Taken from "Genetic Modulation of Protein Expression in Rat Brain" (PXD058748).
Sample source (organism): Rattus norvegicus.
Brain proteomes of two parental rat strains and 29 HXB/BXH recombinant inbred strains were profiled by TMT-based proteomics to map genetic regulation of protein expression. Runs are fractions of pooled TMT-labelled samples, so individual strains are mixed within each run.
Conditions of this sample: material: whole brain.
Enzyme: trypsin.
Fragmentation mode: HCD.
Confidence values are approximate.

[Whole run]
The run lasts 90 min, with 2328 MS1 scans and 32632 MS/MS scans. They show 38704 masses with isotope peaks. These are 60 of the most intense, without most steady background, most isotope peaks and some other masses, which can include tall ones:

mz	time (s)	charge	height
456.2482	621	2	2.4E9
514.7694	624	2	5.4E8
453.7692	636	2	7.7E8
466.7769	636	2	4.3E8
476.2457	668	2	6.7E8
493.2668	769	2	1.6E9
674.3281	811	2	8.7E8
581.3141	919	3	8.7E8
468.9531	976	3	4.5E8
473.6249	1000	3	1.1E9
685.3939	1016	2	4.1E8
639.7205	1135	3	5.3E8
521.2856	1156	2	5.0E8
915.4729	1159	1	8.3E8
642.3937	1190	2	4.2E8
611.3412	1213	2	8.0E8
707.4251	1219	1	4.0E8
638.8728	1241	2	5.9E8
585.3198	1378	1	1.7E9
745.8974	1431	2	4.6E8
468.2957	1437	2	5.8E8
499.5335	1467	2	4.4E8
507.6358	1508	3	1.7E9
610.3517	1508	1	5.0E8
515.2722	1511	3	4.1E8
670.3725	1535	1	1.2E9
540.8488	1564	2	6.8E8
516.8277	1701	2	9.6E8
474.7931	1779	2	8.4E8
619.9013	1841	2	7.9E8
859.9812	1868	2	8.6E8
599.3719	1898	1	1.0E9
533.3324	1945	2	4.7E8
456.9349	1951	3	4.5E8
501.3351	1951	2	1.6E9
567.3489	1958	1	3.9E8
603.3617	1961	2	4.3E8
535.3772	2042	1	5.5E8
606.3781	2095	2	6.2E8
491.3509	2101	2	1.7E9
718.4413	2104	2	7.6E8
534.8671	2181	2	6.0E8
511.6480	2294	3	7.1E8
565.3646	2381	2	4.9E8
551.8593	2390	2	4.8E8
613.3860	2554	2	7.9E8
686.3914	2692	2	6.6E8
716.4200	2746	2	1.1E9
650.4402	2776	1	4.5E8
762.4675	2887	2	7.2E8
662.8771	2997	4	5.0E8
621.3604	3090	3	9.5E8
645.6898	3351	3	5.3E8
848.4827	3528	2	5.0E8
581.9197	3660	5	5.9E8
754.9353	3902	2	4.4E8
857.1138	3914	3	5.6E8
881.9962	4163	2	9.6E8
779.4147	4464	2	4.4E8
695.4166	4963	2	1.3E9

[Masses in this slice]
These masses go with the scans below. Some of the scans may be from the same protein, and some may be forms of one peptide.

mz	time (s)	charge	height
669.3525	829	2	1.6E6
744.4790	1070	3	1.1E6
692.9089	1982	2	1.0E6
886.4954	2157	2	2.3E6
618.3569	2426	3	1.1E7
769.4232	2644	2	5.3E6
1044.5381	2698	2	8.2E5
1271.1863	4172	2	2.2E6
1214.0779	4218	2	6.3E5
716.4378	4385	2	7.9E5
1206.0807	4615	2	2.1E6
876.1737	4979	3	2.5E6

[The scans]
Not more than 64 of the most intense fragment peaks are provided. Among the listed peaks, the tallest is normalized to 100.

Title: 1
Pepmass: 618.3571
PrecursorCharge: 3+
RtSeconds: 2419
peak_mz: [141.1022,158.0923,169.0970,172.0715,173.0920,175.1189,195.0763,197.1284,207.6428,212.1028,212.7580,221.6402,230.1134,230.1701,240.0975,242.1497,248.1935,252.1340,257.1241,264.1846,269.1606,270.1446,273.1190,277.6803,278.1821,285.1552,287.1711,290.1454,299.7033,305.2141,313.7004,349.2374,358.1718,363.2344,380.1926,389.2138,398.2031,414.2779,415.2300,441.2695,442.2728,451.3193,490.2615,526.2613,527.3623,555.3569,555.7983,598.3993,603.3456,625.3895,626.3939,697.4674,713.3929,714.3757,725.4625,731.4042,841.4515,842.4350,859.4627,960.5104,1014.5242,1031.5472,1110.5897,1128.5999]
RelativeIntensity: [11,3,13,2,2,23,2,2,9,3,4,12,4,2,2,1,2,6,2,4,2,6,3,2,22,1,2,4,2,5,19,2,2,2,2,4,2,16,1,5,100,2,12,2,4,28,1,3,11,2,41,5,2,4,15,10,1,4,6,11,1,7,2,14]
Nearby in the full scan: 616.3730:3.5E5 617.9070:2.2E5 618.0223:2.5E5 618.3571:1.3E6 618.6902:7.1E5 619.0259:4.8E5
Proposed peptide: (tmtpro)-HLAVPATQQLTVDR (near certain)
Protein: Nidogen-2 (Nid2, B5DFC9)
Annotation: {"y1": 175.1189, "y2": 290.1454, "y3": 389.2138, "y4": 490.2615, "y5": 603.3456, "y6": 731.4042, "y7": 859.4627, "y8": 960.5104, "y9": 1031.5472, "y10": 1128.5999, "b1": 442.2728, "b1++": 221.6402, "b2": 555.3569, "b2++": 278.1821, "b3": 626.3939, "b3++": 313.7004, "b4": 725.4625, "b4++": 363.2344, "y1-NH3": 158.0923, "y2-NH3": 273.1190, "y6-H2O": 713.3929, "y6-NH3": 714.3757, "y7-H2O": 841.4515, "y7-NH3": 842.4350, "y9-NH3": 1014.5242, "y10-H2O": 1110.5897, "y10-H2O++": 555.7983, "a1": 414.2779, "a2": 527.3623, "a3": 598.3993, "a4": 697.4674, "internal PA-CO": 141.1022, "internal PA": 169.0970, "internal AT": 173.0920, "internal VP": 197.1284, "internal TQ-H2O": 212.1028, "internal TQ": 230.1134, "internal QL": 242.1497, "internal PAT-H2O": 252.1340, "internal QQ": 257.1241, "internal PAT": 270.1446, "internal TQQ": 358.1718, "internal PATQ": 398.2031, "internal PATQQ": 526.2613, "whole tag": 305.2141}

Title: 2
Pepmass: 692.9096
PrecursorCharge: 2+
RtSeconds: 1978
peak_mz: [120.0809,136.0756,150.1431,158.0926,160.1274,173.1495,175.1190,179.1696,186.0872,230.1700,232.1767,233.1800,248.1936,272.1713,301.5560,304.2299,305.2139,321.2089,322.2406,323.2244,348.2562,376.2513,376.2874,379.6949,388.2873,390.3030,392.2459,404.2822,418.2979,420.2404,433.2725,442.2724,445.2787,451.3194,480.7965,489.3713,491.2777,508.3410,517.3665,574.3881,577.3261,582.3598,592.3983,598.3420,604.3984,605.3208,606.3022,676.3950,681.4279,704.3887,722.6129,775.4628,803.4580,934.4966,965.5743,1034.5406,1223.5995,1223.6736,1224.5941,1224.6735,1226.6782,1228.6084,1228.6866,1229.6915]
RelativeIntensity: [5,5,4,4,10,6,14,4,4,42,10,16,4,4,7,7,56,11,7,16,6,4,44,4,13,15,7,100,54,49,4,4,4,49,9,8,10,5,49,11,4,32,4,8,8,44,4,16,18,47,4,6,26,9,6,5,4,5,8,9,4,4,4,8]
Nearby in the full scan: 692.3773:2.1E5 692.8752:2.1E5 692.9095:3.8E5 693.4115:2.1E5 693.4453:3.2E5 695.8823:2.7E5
Proposed peptide: (tmtpro)-DANVVMK(tmtpro) (very likely)
Protein: Ligand-dependent nuclear receptor-interacting factor 1 (Lrif1, Q499M7)
Annotation: {"y1": 451.3194, "y2": 582.3598, "y3": 681.4279, "y6": 965.5743, "b1": 420.2404, "b2": 491.2777, "b3": 605.3208, "b4": 704.3887, "b5": 803.4580, "b6": 934.4966, "a1": 392.2459, "a3": 577.3261, "a4": 676.3950, "a5": 775.4628, "whole tag": 305.2139}

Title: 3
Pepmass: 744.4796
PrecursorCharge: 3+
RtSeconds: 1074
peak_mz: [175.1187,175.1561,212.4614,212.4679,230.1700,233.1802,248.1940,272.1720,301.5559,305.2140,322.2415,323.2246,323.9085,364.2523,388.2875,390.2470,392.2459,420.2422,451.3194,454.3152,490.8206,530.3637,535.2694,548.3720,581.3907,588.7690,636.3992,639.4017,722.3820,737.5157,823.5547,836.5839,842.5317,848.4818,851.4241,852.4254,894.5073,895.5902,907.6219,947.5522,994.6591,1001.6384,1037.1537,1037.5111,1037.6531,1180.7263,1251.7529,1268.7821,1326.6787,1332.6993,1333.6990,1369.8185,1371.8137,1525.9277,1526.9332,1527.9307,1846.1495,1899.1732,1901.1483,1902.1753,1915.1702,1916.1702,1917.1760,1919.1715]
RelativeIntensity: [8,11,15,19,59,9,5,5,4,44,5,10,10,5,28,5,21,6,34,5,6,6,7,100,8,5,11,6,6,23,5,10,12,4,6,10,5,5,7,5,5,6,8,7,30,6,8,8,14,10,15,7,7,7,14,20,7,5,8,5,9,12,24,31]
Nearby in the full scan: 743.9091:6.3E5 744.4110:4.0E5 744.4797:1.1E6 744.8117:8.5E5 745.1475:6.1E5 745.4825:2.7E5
Proposed peptide: (tmtpro)-K(tmtpro)VASGEAK(tmtpro)PK(tmtpro) (near certain)
Protein: Histone H1.5 (H1-5, D3ZBN0)
Annotation: {"y1": 451.3194, "y2": 548.3720, "b1": 737.5157, "b2": 836.5839, "b3": 907.6219, "b3++": 454.3152, "b4": 994.6591, "b6": 1180.7263, "b7": 1251.7529, "b8++": 842.5317, "y2-H2O": 530.3637, "whole tag": 305.2140}

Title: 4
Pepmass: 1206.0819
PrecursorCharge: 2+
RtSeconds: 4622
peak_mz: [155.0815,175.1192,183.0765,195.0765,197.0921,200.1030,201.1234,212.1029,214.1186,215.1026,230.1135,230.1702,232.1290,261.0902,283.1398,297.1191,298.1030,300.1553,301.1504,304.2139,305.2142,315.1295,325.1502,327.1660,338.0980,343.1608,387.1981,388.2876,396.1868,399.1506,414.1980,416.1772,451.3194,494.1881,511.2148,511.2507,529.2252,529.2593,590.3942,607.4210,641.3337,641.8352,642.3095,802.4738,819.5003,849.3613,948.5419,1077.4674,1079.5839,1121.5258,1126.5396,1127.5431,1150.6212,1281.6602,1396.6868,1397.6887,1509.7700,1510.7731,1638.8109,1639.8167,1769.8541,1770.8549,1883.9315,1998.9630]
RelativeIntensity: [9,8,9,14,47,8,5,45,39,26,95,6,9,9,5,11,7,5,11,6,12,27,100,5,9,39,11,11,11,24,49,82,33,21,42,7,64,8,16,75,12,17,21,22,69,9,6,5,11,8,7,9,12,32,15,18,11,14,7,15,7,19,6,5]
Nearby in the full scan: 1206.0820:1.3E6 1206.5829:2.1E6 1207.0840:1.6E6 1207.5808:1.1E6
Proposed peptide: (ac)-ATQADLMELDMAMEPDRK(tmtpro) (near certain)
Protein: Catenin beta-1 (Ctnnb1, Q9WU82)
Annotation: {"y1": 451.3194, "y2": 607.4210, "y4": 819.5003, "y5": 948.5419, "y6": 1079.5839, "y7": 1150.6212, "y8": 1281.6602, "y9": 1396.6868, "y10": 1509.7700, "y11": 1638.8109, "y12": 1769.8541, "b2": 215.1026, "b3": 343.1608, "b4": 414.1980, "b5": 529.2252, "b6": 642.3095, "y2-NH3": 590.3942, "y4-NH3": 802.4738, "b2-H2O": 197.0921, "b3-H2O": 325.1502, "b4-H2O": 396.1868, "b5-H2O": 511.2148, "internal QA": 200.1030, "internal TQ-H2O": 212.1029, "internal TQ": 230.1135, "internal ME": 261.0902, "internal TQA-H2O": 283.1398, "internal ADL": 300.1553, "internal TQA": 301.1504, "internal QAD": 315.1295, "internal TQAD": 416.1772, "whole tag": 305.2142, "y9 isotope": 1397.6887, "y10 isotope": 1510.7731}

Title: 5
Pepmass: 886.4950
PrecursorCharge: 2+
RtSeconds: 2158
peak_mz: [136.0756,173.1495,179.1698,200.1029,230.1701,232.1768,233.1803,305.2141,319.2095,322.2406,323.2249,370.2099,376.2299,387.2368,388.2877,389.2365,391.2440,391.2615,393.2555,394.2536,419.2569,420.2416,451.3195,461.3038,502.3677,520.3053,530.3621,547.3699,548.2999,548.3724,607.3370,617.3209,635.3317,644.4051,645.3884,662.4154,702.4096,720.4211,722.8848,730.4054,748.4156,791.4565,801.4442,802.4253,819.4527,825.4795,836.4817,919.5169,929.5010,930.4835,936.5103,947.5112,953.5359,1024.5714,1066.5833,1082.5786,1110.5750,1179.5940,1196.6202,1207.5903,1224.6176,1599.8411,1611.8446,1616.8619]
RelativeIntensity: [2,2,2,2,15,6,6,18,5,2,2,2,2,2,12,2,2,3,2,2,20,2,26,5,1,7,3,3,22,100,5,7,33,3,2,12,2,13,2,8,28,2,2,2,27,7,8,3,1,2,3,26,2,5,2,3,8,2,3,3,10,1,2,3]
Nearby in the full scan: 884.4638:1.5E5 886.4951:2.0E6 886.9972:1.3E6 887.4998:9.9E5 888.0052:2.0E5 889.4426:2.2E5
Proposed peptide: (tmtpro)-NESLAQYNPK(tmtpro) (near certain)
Protein: Phosphatidylinositol 3-kinase regulatory subunit alpha (Pik3r1, Q63787)
Annotation: {"y1": 451.3195, "y2": 548.3724, "y3": 662.4154, "y4": 825.4795, "y5": 953.5359, "y6": 1024.5714, "b1": 419.2569, "b2": 548.2999, "b3": 635.3317, "b4": 748.4156, "b5": 819.4527, "b6": 947.5112, "b7": 1110.5750, "b8": 1224.6176, "y2-H2O": 530.3621, "y3-H2O": 644.4051, "y3-NH3": 645.3884, "y5-NH3": 936.5103, "b3-H2O": 617.3209, "b4-H2O": 730.4054, "b5-H2O": 801.4442, "b5-NH3": 802.4253, "b6-H2O": 929.5010, "b6-NH3": 930.4835, "b8-NH3": 1207.5903, "a1": 391.2615, "a2": 520.3053, "a3": 607.3370, "a4": 720.4211, "a5": 791.4565, "a6": 919.5169, "a7": 1082.5786, "a8": 1196.6202, "internal AQ": 200.1029, "imm Y": 136.0756, "whole tag": 305.2141}

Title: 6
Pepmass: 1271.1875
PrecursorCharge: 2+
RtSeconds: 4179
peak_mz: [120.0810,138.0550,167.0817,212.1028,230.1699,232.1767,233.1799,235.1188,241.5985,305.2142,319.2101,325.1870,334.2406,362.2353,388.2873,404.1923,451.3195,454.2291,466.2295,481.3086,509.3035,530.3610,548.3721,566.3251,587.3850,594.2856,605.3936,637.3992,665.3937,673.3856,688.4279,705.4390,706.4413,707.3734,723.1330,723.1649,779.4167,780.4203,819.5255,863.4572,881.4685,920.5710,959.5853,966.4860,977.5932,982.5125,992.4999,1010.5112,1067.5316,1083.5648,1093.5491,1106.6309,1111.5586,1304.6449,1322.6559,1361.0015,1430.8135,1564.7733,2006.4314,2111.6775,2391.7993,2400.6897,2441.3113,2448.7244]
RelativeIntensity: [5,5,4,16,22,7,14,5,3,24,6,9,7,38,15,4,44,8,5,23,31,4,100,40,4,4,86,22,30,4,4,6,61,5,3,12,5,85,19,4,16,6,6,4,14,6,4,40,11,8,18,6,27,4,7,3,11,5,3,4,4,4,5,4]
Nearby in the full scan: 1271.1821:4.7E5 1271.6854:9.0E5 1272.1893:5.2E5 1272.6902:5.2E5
Proposed peptide: (tmtpro)-GFGVDTETPNLEGTLTGPK(tmtpro) (near certain)
Protein: AHNAK nucleoprotein (Ahnak, A0ABK0LFP9)
Annotation: {"y1": 451.3195, "y2": 548.3721, "y3": 605.3936, "y4": 706.4413, "y5": 819.5255, "y6": 920.5710, "y7": 977.5932, "y8": 1106.6309, "y11": 1430.8135, "b1": 362.2353, "b2": 509.3035, "b3": 566.3251, "b4": 665.3937, "b5": 780.4203, "b6": 881.4685, "b7": 1010.5112, "b8": 1111.5586, "b10": 1322.6559, "b12": 1564.7733, "y2-H2O": 530.3610, "y3-H2O": 587.3850, "y4-H2O": 688.4279, "y7-H2O": 959.5853, "b6-H2O": 863.4572, "b7-H2O": 992.4999, "b8-H2O": 1093.5491, "b10-H2O": 1304.6449, "a1": 334.2406, "a2": 481.3086, "a4": 637.3992, "a7": 982.5125, "a8": 1083.5648, "internal PN": 212.1028, "internal PNL": 325.1870, "internal PNLE": 454.2291, "imm F": 120.0810, "whole tag": 305.2142}

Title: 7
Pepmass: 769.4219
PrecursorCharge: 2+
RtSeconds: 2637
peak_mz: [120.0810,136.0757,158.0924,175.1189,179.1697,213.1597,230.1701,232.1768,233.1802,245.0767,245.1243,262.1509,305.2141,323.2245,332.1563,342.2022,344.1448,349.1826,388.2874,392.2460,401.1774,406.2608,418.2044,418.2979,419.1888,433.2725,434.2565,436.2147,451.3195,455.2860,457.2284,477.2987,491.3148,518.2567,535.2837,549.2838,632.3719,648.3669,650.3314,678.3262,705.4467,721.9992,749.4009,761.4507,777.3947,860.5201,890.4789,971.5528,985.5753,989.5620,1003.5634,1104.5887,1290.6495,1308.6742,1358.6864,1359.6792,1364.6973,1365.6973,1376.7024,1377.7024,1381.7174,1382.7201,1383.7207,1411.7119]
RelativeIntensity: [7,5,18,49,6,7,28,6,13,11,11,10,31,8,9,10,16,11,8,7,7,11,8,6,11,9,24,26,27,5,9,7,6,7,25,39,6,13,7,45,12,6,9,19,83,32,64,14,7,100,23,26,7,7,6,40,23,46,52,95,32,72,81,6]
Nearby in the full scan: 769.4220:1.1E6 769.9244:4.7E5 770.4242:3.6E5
Proposed peptide: (tmtpro)-EDEVLLVSSSR (near certain)
Protein: Diphosphoinositol polyphosphate phosphohydrolase 2 (Nudt4, Q99MY2)
Annotation: {"y1": 175.1189, "y2": 262.1509, "y3": 349.1826, "y4": 436.2147, "y5": 535.2837, "y6": 648.3669, "y7": 761.4507, "y8": 860.5201, "y9": 989.5620, "y10": 1104.5887, "b1": 434.2565, "b2": 549.2838, "b3": 678.3262, "b4": 777.3947, "b5": 890.4789, "b6": 1003.5634, "y1-NH3": 158.0924, "y2-NH3": 245.1243, "y3-NH3": 332.1563, "y4-H2O": 418.2044, "y4-NH3": 419.1888, "y5-NH3": 518.2567, "y9-H2O": 971.5528, "a1": 406.2608, "a3": 650.3314, "a4": 749.4009, "internal VL": 213.1597, "internal DE": 245.0767, "internal EVL": 342.2022, "internal DEV": 344.1448, "internal EVLL": 455.2860, "internal DEVL": 457.2284, "whole tag": 305.2141}

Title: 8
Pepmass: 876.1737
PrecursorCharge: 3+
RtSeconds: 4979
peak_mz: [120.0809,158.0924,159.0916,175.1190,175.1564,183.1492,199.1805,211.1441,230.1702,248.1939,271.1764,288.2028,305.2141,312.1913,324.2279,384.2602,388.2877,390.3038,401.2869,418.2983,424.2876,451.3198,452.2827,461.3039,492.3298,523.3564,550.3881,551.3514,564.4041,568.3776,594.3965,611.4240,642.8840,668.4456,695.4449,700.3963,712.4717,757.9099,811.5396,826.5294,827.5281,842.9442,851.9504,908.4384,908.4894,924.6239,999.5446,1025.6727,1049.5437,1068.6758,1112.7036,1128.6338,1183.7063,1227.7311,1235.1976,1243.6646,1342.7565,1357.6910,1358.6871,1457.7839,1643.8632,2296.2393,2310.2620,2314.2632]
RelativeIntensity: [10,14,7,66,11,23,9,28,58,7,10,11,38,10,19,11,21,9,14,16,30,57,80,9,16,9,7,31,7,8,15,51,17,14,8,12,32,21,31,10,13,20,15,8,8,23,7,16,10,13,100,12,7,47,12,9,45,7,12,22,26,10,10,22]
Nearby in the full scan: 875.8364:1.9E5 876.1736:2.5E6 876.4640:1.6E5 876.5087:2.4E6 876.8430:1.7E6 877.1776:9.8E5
Proposed peptide: (tmtpro)-FVK(tmtpro)WDDDSTIVTPIILR (near certain)
Protein: 1-phosphatidylinositol 4,5-bisphosphate phosphodiesterase beta-1 (Plcb1, P10687)
Annotation: {"y1": 175.1190, "y2": 288.2028, "y3": 401.2869, "y5": 611.4240, "y6": 712.4717, "y7": 811.5396, "y8": 924.6239, "y9": 1025.6727, "y10": 1112.7036, "y11": 1227.7311, "y12": 1342.7565, "y13": 1457.7839, "y14": 1643.8632, "b1": 452.2827, "b2": 551.3514, "b3++": 492.3298, "b5++": 642.8840, "b6++": 700.3963, "b7++": 757.9099, "b9++": 851.9504, "b10++": 908.4894, "y1-NH3": 158.0924, "y2-NH3": 271.1764, "y3-NH3": 384.2602, "y5-NH3": 594.3965, "y6-NH3": 695.4449, "b9-H2O++": 842.9442, "b12-H2O++": 999.5446, "a1": 424.2876, "a2": 523.3564, "internal PI-CO": 183.1492, "internal PI": 211.1441, "internal TPI": 312.1913, "internal PII": 324.2279, "imm F": 120.0809, "imm W": 159.0916, "whole tag": 305.2141}

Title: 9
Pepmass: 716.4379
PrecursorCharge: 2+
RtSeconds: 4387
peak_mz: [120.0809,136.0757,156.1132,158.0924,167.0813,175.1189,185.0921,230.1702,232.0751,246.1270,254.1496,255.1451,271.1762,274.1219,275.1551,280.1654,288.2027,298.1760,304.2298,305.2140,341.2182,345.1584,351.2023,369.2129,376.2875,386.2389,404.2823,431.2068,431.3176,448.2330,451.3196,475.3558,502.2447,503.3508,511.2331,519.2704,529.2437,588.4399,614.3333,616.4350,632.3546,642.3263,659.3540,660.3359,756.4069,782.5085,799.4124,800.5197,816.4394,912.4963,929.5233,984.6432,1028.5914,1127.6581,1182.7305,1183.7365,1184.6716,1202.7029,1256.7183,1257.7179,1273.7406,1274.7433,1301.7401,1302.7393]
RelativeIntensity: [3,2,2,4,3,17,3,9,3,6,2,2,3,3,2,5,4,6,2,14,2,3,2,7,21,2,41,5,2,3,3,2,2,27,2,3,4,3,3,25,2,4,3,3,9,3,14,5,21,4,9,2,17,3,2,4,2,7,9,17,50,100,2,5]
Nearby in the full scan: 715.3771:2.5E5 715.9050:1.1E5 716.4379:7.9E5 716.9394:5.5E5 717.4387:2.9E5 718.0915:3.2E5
Proposed peptide: (tmtpro)-VVLPSLAC(cam)LR (near certain)
Protein: 1-phosphatidylinositol 4,5-bisphosphate phosphodiesterase beta-1 (Plcb1, P10687)
Annotation: {"y1": 175.1189, "y2": 288.2027, "y3": 448.2330, "y4": 519.2704, "y5": 632.3546, "y7": 816.4394, "y8": 929.5233, "y9": 1028.5914, "b1": 404.2823, "b2": 503.3508, "b3": 616.4350, "b5": 800.5197, "b7": 984.6432, "y1-NH3": 158.0924, "y2-NH3": 271.1762, "y3-NH3": 431.2068, "y4-NH3": 502.2447, "y7-NH3": 799.4124, "y8-NH3": 912.4963, "b5-H2O": 782.5085, "a1": 376.2875, "a2": 475.3558, "a3": 588.4399, "internal PS-H2O": 167.0813, "internal PS": 185.0921, "internal AC(cam)": 232.0751, "internal C(cam)L-CO": 246.1270, "internal C(cam)L": 274.1219, "internal LPS-H2O": 280.1654, "internal LPS": 298.1760, "internal LAC(cam)": 345.1584, "internal PSLA": 369.2129, "internal PSLAC(cam)": 529.2437, "internal PSLAC(cam)L": 642.3263, "whole tag": 305.2140}

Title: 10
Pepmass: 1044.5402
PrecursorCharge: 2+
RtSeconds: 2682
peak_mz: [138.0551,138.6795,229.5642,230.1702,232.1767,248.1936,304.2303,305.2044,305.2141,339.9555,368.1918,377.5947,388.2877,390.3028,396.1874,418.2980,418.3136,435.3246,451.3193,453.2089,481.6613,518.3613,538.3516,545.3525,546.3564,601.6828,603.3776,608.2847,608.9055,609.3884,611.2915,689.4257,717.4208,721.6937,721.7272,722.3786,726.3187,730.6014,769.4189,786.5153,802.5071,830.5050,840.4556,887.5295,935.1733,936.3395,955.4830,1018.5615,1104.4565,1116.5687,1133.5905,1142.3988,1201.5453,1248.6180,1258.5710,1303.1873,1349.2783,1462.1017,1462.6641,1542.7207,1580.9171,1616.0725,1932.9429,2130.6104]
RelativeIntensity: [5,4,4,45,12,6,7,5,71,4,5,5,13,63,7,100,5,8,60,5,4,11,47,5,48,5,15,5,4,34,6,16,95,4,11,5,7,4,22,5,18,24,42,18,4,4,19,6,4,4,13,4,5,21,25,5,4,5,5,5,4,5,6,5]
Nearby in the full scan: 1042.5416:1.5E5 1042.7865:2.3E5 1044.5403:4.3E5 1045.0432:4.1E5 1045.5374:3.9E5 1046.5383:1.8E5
Proposed peptide: (tmtpro)-LQGNIGMDDAC(cam)ASK(tmtpro) (near certain)
Protein: AHNAK nucleoprotein (Ahnak, A0ABK0LFP9)
Annotation: {"y1": 451.3193, "y2": 538.3516, "y3": 609.3884, "y4": 769.4189, "y5": 840.4556, "y6": 955.4830, "y8": 1201.5453, "y9": 1258.5710, "y12": 1542.7207, "b1": 418.2980, "b2": 546.3564, "b3": 603.3776, "b4": 717.4208, "b5": 830.5050, "b6": 887.5295, "b7": 1018.5615, "b8": 1133.5905, "b9": 1248.6180, "b8-NH3": 1116.5687, "b11-NH3": 1462.6641, "a1": 390.3028, "a2": 518.3613, "a4": 689.4257, "a5": 802.5071, "whole tag": 305.2141}

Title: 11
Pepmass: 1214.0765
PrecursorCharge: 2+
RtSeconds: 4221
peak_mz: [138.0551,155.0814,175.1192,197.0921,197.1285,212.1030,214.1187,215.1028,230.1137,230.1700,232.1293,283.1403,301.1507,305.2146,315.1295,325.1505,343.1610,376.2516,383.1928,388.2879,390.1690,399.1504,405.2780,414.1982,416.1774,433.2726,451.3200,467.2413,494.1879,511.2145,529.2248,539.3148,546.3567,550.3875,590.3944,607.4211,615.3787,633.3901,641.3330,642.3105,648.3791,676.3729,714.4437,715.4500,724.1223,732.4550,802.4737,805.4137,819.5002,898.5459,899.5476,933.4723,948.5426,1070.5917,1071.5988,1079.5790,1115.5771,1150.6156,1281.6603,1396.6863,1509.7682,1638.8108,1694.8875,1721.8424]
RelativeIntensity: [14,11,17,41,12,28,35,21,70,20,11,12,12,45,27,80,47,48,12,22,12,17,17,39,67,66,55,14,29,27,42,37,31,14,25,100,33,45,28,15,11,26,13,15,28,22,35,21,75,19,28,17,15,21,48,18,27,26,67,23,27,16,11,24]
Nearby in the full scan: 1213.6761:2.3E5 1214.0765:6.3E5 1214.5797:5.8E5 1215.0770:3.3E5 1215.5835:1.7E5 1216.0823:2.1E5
Relative to scan 4, this peptide measures about 15.99 Da heavier. The peaks in common include scan 4's y4, y5, y6, y7, y8, y9, y10 and y11.
Proposed peptide: (ac)-ATQADLM(ox)ELDMAMEPDRK(tmtpro) (near certain)
Protein: Catenin beta-1 (Ctnnb1, Q9WU82)
Annotation: {"y1": 451.3200, "y2": 607.4211, "y4": 819.5002, "y5": 948.5426, "y6": 1079.5790, "y7": 1150.6156, "y8": 1281.6603, "y9": 1396.6863, "y10": 1509.7682, "y11": 1638.8108, "b2": 215.1028, "b3": 343.1610, "b4": 414.1982, "b5": 529.2248, "b6": 642.3105, "y2-NH3": 590.3944, "y4-NH3": 802.4737, "y12-CH4SO": 1721.8424, "b2-H2O": 197.0921, "b3-H2O": 325.1505, "b5-H2O": 511.2145, "internal TQ-H2O": 212.1030, "internal TQ": 230.1137, "internal TQA-H2O": 283.1403, "internal TQA": 301.1507, "internal QAD": 315.1295, "internal LM(ox)E": 390.1690, "internal TQAD": 416.1774, "whole tag": 305.2146}

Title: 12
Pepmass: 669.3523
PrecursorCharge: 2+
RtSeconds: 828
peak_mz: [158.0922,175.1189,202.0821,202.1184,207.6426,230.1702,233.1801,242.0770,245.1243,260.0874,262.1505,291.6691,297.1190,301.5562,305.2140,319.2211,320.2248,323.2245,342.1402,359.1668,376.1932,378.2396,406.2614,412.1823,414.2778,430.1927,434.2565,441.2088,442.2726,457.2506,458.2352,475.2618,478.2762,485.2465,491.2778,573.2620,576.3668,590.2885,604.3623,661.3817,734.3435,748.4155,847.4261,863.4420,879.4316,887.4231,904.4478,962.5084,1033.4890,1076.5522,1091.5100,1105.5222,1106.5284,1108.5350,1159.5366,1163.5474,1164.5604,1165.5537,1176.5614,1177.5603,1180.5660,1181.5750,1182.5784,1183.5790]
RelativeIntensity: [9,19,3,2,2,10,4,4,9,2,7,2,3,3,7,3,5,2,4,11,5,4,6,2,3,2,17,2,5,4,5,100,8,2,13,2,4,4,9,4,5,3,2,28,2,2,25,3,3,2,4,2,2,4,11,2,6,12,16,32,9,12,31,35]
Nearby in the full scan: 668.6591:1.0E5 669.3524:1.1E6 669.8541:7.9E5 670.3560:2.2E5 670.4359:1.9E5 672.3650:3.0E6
Proposed peptide: (tmtpro)-EGLGSDVNSR (near certain)
Protein: Elongator complex protein 5 (Elp5, Q6IUP3)
Annotation: {"y1": 175.1189, "y2": 262.1505, "y3": 376.1932, "y4": 475.2618, "y5": 590.2885, "y7": 734.3435, "y8": 847.4261, "y9": 904.4478, "b1": 434.2565, "b2": 491.2778, "b3": 604.3623, "b4": 661.3817, "b5": 748.4155, "b6": 863.4420, "b7": 962.5084, "b8": 1076.5522, "y1-NH3": 158.0922, "y2-NH3": 245.1243, "y3-NH3": 359.1668, "y4-H2O": 457.2506, "y4-NH3": 458.2352, "y5-NH3": 573.2620, "y9-NH3": 887.4231, "a1": 406.2614, "a3": 576.3668, "internal NS": 202.0821, "internal GSD-H2O": 242.0770, "internal GSD": 260.0874, "whole tag": 305.2140}

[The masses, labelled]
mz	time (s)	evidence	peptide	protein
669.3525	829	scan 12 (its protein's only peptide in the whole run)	(tmtpro)-EGLGSDVNSR	Elp5 (rests on one peptide)
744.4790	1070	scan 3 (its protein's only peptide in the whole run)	(tmtpro)-K(tmtpro)VASGEAK(tmtpro)PK(tmtpro)	H1-5 (rests on one peptide)
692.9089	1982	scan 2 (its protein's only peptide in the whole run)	(tmtpro)-DANVVMK(tmtpro)	Lrif1 (rests on one peptide)
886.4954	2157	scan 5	(tmtpro)-NESLAQYNPK(tmtpro)	Pik3r1
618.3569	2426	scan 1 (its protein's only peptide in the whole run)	(tmtpro)-HLAVPATQQLTVDR	Nid2 (rests on one peptide)
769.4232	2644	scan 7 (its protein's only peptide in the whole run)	(tmtpro)-EDEVLLVSSSR	Nudt4 (rests on one peptide)
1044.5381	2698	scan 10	(tmtpro)-LQGNIGMDDAC(cam)ASK(tmtpro)	Ahnak
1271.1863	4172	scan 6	(tmtpro)-GFGVDTETPNLEGTLTGPK(tmtpro)	Ahnak
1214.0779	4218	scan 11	(ac)-ATQADLM(ox)ELDMAMEPDRK(tmtpro)	Ctnnb1
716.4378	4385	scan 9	(tmtpro)-VVLPSLAC(cam)LR	Plcb1
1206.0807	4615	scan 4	(ac)-ATQADLMELDMAMEPDRK(tmtpro)	Ctnnb1
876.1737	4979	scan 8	(tmtpro)-FVK(tmtpro)WDDDSTIVTPIILR	Plcb1

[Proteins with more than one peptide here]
- Scans 6 and 10: 2 peptides of AHNAK nucleoprotein (Ahnak, A0ABK0LFP9). These scans cover residues 432-445 and 575-593 of its 5678 residues.
- Scans 8 and 9: 2 peptides of 1-phosphatidylinositol 4,5-bisphosphate phosphodiesterase beta-1 (Plcb1, P10687). These scans cover residues 28-44 and 737-746 of its 1216 residues.